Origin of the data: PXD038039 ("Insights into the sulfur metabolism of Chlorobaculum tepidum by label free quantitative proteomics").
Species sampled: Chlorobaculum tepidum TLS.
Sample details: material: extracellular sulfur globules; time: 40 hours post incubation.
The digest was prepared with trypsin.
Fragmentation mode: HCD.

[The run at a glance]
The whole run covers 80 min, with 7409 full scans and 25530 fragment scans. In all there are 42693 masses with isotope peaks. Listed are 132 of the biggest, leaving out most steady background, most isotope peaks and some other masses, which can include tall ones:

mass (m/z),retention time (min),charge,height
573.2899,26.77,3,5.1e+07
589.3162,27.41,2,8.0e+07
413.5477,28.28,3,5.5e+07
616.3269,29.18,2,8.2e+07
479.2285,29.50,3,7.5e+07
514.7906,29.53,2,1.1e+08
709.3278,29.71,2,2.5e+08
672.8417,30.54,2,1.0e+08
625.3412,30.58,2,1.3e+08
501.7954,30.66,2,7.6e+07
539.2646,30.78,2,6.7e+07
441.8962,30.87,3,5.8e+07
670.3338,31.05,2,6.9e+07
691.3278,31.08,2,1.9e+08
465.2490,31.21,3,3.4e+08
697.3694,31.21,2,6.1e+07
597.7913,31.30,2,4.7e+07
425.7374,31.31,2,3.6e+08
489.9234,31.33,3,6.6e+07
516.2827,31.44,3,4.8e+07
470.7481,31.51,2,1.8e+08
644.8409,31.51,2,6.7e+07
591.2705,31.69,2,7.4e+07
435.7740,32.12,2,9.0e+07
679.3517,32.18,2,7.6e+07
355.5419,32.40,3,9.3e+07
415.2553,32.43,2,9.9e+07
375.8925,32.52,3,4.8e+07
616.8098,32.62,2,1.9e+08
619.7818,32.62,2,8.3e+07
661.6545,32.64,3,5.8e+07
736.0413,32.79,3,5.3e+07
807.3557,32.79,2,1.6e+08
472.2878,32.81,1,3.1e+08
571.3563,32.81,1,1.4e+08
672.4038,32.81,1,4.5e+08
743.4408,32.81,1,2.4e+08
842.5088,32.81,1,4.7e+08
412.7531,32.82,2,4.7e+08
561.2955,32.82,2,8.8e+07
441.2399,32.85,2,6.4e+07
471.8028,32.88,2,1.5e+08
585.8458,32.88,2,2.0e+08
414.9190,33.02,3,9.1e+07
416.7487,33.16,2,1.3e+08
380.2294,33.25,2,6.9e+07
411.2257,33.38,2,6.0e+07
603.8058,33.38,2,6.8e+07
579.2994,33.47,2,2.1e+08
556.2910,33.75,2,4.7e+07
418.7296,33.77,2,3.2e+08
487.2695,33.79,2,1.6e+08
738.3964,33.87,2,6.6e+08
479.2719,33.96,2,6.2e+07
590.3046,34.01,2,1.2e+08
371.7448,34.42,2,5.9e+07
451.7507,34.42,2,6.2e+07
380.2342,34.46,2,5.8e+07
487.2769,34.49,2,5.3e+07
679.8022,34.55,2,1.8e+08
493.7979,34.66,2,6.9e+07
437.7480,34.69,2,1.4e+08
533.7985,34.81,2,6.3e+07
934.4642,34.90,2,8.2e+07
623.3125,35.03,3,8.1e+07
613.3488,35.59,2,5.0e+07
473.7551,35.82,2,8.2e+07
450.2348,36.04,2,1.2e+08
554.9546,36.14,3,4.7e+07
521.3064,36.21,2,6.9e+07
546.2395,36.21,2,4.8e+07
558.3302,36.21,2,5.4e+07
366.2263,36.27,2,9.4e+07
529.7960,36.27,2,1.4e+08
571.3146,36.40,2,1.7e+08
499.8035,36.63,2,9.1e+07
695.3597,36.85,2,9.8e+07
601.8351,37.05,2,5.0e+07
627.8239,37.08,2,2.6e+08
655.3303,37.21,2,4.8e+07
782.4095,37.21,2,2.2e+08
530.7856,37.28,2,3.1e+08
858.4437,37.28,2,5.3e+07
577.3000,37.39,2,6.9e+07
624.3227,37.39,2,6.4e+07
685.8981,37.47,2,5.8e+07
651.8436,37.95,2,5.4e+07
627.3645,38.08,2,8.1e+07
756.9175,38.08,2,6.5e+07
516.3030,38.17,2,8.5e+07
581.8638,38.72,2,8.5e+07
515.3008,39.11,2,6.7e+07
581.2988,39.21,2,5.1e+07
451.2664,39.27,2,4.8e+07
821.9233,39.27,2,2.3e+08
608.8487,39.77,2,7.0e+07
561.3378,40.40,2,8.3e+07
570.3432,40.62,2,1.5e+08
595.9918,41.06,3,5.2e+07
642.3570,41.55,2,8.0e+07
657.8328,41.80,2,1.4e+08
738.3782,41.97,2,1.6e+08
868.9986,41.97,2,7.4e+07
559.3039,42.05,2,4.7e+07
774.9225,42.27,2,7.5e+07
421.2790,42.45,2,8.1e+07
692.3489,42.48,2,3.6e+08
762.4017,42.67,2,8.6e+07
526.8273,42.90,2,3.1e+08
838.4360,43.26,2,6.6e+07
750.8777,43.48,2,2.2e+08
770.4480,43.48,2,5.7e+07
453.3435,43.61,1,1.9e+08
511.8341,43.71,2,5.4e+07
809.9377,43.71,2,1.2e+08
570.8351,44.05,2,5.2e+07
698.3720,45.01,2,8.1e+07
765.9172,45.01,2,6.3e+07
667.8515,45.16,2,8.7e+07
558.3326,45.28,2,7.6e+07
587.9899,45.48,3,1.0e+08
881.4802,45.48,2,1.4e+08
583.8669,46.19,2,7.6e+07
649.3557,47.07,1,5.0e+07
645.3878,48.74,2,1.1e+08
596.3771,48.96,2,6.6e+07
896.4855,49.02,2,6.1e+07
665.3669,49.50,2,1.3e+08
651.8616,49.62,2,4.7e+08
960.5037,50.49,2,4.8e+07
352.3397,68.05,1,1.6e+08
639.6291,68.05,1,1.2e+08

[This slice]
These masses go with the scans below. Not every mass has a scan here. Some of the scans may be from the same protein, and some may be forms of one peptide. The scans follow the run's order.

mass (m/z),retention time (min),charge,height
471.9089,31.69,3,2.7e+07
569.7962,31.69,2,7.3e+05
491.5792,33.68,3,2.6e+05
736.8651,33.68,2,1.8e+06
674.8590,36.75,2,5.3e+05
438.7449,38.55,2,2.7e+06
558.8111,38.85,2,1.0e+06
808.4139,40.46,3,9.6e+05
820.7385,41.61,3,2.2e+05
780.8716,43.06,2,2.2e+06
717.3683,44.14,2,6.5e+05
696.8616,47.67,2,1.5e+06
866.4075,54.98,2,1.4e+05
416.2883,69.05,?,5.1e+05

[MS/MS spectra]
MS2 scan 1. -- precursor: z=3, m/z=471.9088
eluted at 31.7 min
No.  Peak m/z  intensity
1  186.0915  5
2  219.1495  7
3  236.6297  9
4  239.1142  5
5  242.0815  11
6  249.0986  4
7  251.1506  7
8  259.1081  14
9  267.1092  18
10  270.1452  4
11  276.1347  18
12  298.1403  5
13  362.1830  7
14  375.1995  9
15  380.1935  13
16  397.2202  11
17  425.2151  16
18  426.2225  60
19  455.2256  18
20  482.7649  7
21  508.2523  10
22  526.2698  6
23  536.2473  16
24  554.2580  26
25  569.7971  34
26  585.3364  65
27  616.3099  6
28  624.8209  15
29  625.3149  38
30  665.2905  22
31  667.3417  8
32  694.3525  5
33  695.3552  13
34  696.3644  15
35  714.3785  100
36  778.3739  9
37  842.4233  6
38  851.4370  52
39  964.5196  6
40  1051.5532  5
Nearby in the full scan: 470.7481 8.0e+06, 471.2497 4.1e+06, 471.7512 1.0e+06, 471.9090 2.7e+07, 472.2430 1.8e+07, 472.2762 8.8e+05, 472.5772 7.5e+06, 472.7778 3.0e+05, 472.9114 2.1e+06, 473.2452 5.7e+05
ID: FQSSLHEIPAER (prob. 99%)
From: Rhodanese domain-containing protein (CT0514, Q8KF18)
Ion assignments: [(236.6297, "y4++"), (239.1142, "int. HE-CO"), (249.0986, "int. HE-H2O"), (251.1506, "int. LH"), (259.1081, "b2-NH3"), (267.1092, "int. HE"), (276.1347, "b2"), (298.1403, "int. PAE"), (362.1830, "int. LHE-H2O"), (375.1995, "y3"), (380.1935, "int. LHE"), (425.2151, "int. SSLH"), (426.2225, "y7++"), (455.2256, "y4-NH3"), (482.7649, "y8++"), (569.7971, "y10++"), (585.3364, "y5"), (624.8209, "y11-H2O++"), (625.3149, "y11-NH3++"), (696.3644, "y6-H2O"), (714.3785, "y6"), (851.4370, "y7"), (964.5196, "y8"), (1051.5532, "y9")]

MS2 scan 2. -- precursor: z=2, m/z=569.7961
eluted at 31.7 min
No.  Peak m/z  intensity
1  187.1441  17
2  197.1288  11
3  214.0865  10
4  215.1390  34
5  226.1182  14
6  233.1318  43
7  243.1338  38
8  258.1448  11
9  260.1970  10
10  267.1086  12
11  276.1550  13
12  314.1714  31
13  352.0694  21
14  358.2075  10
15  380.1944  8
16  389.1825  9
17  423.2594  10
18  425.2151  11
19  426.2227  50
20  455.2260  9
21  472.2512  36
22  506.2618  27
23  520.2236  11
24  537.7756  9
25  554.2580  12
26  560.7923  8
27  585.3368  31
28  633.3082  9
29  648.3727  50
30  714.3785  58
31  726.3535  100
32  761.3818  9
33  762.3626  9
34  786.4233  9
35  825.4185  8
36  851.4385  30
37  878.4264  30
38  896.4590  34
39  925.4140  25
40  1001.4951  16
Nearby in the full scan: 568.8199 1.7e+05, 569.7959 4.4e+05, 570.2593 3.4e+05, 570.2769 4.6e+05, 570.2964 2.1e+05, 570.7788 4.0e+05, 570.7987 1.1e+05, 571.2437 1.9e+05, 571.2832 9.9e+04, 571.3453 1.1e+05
Against scan 1, this peptide measures about 275.13 Da lighter. The two peak together, so the shorter may have broken off the longer in the ion source. Shared peaks include scan 1's y5, y6, y7 and y7++.
ID: SSLHEIPAER (prob. 90%)
From: Rhodanese domain-containing protein (CT0514, Q8KF18)
Ion assignments: [(380.1944, "int. LHE"), (425.2151, "b4"), (426.2227, "y7++"), (455.2260, "y4-NH3"), (472.2512, "y4"), (554.2580, "b5"), (560.7923, "parent-H2O++"), (585.3368, "y5"), (714.3785, "y6"), (851.4385, "y7")]

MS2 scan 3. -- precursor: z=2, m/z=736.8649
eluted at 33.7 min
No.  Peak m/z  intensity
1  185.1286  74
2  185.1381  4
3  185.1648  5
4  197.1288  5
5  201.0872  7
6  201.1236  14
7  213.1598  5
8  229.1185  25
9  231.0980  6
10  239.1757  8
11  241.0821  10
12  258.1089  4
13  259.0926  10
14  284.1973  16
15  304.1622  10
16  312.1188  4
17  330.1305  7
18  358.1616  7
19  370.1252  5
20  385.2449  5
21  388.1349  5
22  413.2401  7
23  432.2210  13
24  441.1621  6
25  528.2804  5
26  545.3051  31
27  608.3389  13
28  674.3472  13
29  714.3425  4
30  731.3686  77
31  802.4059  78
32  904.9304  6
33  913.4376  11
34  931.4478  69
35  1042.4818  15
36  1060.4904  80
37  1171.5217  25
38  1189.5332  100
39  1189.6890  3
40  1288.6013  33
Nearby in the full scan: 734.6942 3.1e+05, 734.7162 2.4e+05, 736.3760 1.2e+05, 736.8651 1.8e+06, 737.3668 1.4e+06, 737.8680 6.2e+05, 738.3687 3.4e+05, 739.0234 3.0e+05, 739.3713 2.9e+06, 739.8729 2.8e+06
ID: ALVEEEAGELQER (prob. 99%)
From: Peptide chain release factor 1 (prfA, Q8KG45)
Ion assignments: [(185.1286, "b2"), (185.1648, "int. LV-CO"), (201.0872, "int. EA"), (201.1236, "int. VE-CO"), (213.1598, "int. LV"), (229.1185, "int. VE"), (231.0980, "int. EE-CO"), (241.0821, "int. EE-H2O"), (258.1089, "int. QE"), (259.0926, "int. EE"), (284.1973, "b3"), (304.1622, "y2"), (312.1188, "int. EEA-H2O"), (330.1305, "int. EEA"), (358.1616, "int. VEE"), (370.1252, "int. EEE-H2O"), (385.2449, "a4"), (388.1349, "int. EEE"), (413.2401, "b4"), (432.2210, "y3"), (528.2804, "y4-NH3"), (545.3051, "y4"), (674.3472, "y5"), (714.3425, "y6-NH3"), (731.3686, "y6"), (802.4059, "y7"), (913.4376, "y8-H2O"), (931.4478, "y8"), (1042.4818, "y9-H2O"), (1060.4904, "y9"), (1171.5217, "y10-H2O"), (1189.5332, "y10"), (1288.6013, "y11")]

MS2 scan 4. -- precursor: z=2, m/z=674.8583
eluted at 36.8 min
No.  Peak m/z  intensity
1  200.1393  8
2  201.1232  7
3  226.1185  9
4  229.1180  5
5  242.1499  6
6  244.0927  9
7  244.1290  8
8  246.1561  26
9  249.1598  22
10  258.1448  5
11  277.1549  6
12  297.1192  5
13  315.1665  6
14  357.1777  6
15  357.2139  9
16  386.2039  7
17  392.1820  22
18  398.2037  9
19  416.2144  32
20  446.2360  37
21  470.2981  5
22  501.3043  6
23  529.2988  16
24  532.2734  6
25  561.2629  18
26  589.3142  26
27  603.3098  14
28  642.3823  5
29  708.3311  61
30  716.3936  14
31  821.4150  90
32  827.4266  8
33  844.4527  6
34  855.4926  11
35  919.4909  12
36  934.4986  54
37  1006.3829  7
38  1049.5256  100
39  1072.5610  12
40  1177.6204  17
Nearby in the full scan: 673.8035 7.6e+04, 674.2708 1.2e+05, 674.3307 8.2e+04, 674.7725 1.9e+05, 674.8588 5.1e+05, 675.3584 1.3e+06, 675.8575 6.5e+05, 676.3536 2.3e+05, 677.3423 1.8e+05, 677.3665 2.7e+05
ID: LYDLQIAEQQK (prob. 99%)
From: Peptide chain release factor 1 (prfA, Q8KG45)
Ion assignments: [(249.1598, "a2"), (258.1448, "y2-NH3"), (277.1549, "b2"), (386.2039, "y3-NH3"), (392.1820, "b3"), (532.2734, "y4"), (603.3098, "y5"), (716.3936, "y6"), (827.4266, "y7-NH3"), (844.4527, "y7"), (1072.5610, "y9")]

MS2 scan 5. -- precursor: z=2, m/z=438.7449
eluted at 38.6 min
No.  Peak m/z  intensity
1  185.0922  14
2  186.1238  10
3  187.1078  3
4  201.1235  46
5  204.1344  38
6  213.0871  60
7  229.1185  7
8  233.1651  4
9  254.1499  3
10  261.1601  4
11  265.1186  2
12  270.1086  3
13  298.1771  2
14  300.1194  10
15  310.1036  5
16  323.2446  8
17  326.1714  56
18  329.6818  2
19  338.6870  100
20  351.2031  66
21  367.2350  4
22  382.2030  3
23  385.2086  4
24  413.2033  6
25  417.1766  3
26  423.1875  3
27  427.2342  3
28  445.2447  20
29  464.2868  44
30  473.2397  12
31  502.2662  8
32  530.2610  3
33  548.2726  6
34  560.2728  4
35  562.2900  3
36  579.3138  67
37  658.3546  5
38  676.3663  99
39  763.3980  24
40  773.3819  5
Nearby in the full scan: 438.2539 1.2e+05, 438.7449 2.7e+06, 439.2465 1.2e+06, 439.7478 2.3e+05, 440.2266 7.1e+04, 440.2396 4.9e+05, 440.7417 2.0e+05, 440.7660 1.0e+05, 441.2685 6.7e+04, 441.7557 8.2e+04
ID: LSPDLFGK (prob. 99%)
From: Magnesium-transporting ATPase, P-type 1 (mgt, Q8KEQ5)
Ion assignments: [(185.0922, "int. SP"), (186.1238, "y2-H2O"), (187.1078, "y2-NH3"), (201.1235, "b2"), (204.1344, "y2"), (213.0871, "int. PD"), (229.1185, "int. DL"), (233.1651, "int. LF-CO"), (261.1601, "int. LF"), (298.1771, "b3"), (300.1194, "int. SPD"), (326.1714, "int. PDL"), (329.6818, "y6-H2O++"), (338.6870, "y6++"), (351.2031, "y3"), (382.2030, "y7++"), (385.2086, "a4"), (413.2033, "b4"), (464.2868, "y4"), (473.2397, "int. PDLF"), (530.2610, "int. PDLFG"), (562.2900, "y5-NH3"), (579.3138, "y5"), (658.3546, "y6-H2O"), (676.3663, "y6"), (763.3980, "y7")]

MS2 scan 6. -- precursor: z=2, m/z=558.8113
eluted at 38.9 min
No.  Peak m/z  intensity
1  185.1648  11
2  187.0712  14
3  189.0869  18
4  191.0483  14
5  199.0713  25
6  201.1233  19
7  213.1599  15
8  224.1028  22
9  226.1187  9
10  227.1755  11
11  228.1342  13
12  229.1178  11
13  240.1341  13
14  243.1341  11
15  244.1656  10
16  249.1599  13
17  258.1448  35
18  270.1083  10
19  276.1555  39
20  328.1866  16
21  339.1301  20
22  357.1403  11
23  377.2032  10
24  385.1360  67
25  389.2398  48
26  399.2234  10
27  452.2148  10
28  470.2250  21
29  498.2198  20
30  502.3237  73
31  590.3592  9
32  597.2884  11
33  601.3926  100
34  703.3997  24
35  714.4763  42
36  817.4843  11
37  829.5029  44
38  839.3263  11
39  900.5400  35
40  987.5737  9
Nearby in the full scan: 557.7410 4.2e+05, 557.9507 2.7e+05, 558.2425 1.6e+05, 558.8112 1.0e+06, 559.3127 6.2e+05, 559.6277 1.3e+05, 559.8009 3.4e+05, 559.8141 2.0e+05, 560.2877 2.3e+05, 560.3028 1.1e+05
ID: ESADIVLLEK (prob. 99%)
From: Magnesium-transporting ATPase, P-type 1 (mgt, Q8KEQ5)
Ion assignments: [(185.1648, "int. IV-CO"), (187.0712, "int. AD"), (189.0869, "a2"), (199.0713, "b2-H2O"), (201.1233, "int. DI-CO"), (213.1599, "int. IV"), (227.1755, "int. LL"), (229.1178, "int. DI"), (243.1341, "int. LE"), (258.1448, "y2-H2O"), (270.1083, "b3-H2O"), (276.1555, "y2"), (328.1866, "int. DIV"), (385.1360, "b4-H2O"), (389.2398, "y3"), (399.2234, "int. ADIV"), (498.2198, "b5-H2O"), (502.3237, "y4"), (597.2884, "b6-H2O"), (601.3926, "y5"), (714.4763, "y6"), (829.5029, "y7"), (900.5400, "y8"), (987.5737, "y9")]

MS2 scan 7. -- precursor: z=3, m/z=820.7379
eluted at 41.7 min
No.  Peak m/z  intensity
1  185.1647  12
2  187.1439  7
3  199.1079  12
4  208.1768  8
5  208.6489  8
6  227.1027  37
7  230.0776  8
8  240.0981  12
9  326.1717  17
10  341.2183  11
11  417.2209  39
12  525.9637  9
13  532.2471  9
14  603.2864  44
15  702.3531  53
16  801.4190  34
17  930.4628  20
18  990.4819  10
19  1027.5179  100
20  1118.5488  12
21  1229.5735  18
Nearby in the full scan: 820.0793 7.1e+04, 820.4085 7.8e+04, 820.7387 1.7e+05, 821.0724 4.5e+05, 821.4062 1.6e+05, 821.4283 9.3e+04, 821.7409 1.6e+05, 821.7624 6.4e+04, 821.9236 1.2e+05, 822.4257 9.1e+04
ID: DKFQTIEQQLSDPEVVADQNR (prob. 99%)
From: Peptide chain release factor 1 (prfA, Q8KG45)
Ion assignments: [(227.1027, "b2-NH3"), (326.1717, "int. PEV"), (417.2209, "y3"), (532.2471, "y4"), (603.2864, "y5"), (702.3531, "y6"), (801.4190, "y7"), (930.4628, "y8"), (990.4819, "b8"), (1027.5179, "y9"), (1118.5488, "b9"), (1229.5735, "y11")]

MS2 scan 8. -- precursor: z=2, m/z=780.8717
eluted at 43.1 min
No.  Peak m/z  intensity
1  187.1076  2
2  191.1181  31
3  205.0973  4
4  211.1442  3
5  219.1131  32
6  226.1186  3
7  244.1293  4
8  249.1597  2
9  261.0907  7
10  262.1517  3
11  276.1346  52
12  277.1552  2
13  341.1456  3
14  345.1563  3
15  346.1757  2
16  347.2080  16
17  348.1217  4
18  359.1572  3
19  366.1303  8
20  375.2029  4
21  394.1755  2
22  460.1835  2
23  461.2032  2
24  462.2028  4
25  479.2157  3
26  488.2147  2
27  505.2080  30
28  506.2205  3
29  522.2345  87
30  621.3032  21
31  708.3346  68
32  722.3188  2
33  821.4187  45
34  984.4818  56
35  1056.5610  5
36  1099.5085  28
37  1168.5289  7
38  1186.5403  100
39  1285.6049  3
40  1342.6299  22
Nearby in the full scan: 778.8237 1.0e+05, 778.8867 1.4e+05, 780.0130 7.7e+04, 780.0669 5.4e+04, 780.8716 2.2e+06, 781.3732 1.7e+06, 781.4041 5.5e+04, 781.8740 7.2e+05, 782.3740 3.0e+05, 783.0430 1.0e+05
ID: AFGVSDYLSVPM(diox)SR (prob. 85%)
From: Rhodanese domain-containing protein (CT0514, Q8KF18)
Ion assignments: [(187.1076, "int. VS"), (191.1181, "a2"), (205.0973, "int. FG"), (219.1131, "b2"), (226.1186, "int. GVS-H2O"), (244.1293, "int. GVS"), (249.1597, "int. YL-CO"), (261.0907, "int. PM(diox)"), (262.1517, "y2"), (276.1346, "b3"), (277.1552, "int. YL"), (347.2080, "a4"), (348.1217, "int. PM(diox)S"), (359.1572, "int. GVSD"), (366.1303, "int. SDY"), (375.2029, "b4"), (479.2157, "int. SDYL"), (505.2080, "y4-NH3"), (522.2345, "y4"), (621.3032, "y5"), (708.3346, "y6"), (722.3188, "b7-H2O"), (821.4187, "y7"), (984.4818, "y8"), (1099.5085, "y9"), (1168.5289, "y10-H2O"), (1186.5403, "y10"), (1285.6049, "y11"), (1342.6299, "y12")]

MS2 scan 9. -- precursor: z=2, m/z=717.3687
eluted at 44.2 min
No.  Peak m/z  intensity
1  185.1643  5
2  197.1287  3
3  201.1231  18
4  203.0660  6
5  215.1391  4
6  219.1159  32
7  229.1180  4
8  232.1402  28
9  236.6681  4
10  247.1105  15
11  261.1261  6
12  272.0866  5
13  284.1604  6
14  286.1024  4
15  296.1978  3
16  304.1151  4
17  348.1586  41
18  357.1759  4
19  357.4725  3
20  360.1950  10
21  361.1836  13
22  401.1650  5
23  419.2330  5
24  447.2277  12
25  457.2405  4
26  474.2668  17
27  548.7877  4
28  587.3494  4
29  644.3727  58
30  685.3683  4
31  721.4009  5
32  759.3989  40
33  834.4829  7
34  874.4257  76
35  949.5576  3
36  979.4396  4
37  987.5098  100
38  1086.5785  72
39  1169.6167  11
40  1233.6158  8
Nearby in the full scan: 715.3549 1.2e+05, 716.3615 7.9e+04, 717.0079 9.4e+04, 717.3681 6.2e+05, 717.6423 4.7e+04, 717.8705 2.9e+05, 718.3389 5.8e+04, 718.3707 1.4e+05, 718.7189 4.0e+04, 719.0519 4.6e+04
ID: SLM(ox)VLDDGILEGR (prob. 99%)
From: Magnesium-transporting ATPase, P-type 1 (mgt, Q8KEQ5)
Ion assignments: [(201.1231, "b2"), (219.1159, "int. M(ox)V-CO"), (229.1180, "int. LD"), (232.1402, "y2"), (247.1105, "int. M(ox)V"), (261.1261, "int. LM(ox)"), (284.1604, "b3-CH4SO"), (348.1586, "b3"), (360.1950, "int. LM(ox)V"), (361.1836, "y3"), (401.1650, "int. LDDG"), (419.2330, "a4"), (447.2277, "b4"), (457.2405, "y4-NH3"), (474.2668, "y4"), (587.3494, "y5"), (644.3727, "y6"), (685.3683, "parent-CH4SO++"), (759.3989, "y7"), (874.4257, "y8"), (987.5098, "y9"), (1086.5785, "y10"), (1169.6167, "y11-CH4SO"), (1233.6158, "y11")]

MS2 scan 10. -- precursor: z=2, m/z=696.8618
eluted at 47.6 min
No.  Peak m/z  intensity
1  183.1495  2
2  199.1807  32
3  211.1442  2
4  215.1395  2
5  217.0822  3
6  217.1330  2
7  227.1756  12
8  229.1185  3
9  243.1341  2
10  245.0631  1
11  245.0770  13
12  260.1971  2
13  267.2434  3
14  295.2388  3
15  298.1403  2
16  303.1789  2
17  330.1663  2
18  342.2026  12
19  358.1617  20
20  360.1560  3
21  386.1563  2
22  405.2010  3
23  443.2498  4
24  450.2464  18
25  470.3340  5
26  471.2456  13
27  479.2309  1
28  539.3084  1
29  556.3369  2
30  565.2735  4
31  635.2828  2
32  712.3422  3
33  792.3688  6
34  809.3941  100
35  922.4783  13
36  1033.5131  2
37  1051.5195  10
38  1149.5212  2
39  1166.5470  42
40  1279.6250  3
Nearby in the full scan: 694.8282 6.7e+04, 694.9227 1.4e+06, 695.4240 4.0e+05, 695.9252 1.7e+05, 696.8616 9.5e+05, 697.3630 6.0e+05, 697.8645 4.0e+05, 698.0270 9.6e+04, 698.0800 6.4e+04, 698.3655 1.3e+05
ID: LIDELPFDFQR (prob. 99%)
From: Magnesium-transporting ATPase, P-type 1 (mgt, Q8KEQ5)
Ion assignments: [(183.1495, "int. LP-CO"), (199.1807, "a2"), (211.1442, "int. LP"), (215.1395, "int. EL-CO"), (217.0822, "int. DE-CO"), (227.1756, "b2"), (229.1185, "int. ID"), (243.1341, "int. EL"), (245.0770, "int. DE"), (303.1789, "y2"), (342.2026, "b3"), (358.1617, "int. IDE"), (360.1560, "int. PFD"), (405.2010, "y6++"), (443.2498, "a4"), (450.2464, "y3"), (471.2456, "b4"), (565.2735, "y4"), (635.2828, "int. PFDFQ"), (712.3422, "y5"), (792.3688, "y6-NH3"), (809.3941, "y6"), (922.4783, "y7"), (1033.5131, "y8-H2O"), (1051.5195, "y8"), (1149.5212, "y9-NH3"), (1166.5470, "y9"), (1279.6250, "y10")]

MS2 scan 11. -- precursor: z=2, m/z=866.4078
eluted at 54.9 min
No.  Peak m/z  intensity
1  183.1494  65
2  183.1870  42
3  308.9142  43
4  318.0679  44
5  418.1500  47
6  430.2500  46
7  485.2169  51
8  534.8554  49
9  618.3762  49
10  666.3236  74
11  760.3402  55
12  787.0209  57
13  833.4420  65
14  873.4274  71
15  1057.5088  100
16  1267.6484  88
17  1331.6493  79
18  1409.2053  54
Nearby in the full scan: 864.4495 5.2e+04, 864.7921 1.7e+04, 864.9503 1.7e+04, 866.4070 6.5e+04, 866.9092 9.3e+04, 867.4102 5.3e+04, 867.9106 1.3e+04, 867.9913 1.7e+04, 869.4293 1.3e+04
ID: ESPSPLTM(ox)LFQM(diox)FR (prob. 35%)
From: Rhodanese domain-containing protein (CT0514, Q8KF18), if the peptide is right
Ion assignments: [(485.2169, "y3"), (666.3236, "y10++"), (760.3402, "y5"), (873.4274, "y6"), (1057.5088, "y8-CH4SO"), (1267.6484, "y10-CH4SO"), (1331.6493, "y10")]

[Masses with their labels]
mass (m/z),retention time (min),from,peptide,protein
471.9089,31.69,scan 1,FQSSLHEIPAER,Rhodanese domain-containing protein (Q8KF18)
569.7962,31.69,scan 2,SSLHEIPAER,Rhodanese domain-containing protein (Q8KF18)
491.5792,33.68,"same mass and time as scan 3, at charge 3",ALVEEEAGELQER,prfA
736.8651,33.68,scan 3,ALVEEEAGELQER,prfA
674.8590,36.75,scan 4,LYDLQIAEQQK,prfA
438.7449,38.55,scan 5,LSPDLFGK,mgt
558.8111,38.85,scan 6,ESADIVLLEK,mgt
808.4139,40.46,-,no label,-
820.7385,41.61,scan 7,DKFQTIEQQLSDPEVVADQNR,prfA
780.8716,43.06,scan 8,AFGVSDYLSVPM(diox)SR,Rhodanese domain-containing protein (Q8KF18)
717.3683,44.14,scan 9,SLM(ox)VLDDGILEGR,mgt
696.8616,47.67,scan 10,LIDELPFDFQR,mgt
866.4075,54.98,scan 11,ESPSPLTM(ox)LFQM(diox)FR (only a guess),"Rhodanese domain-containing protein (Q8KF18), if the peptide is right"
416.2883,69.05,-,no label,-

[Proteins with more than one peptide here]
- Scans 1, 2 and 8: 3 peptides of Rhodanese domain-containing protein (CT0514, Q8KF18). These scans cover residues 67-92 of its 156 residues. Scan 11 may belong here too.
- Scans 3, 4 and 7: 3 peptides of Peptide chain release factor 1 (prfA, Q8KG45). These scans cover residues 10-30, 75-87 and 277-287 of its 357 residues.
- Scans 5, 6, 9 and 10: 4 peptides of Magnesium-transporting ATPase, P-type 1 (mgt, Q8KEQ5). These scans cover residues 417-427, 576-583 and 644-666 of its 886 residues.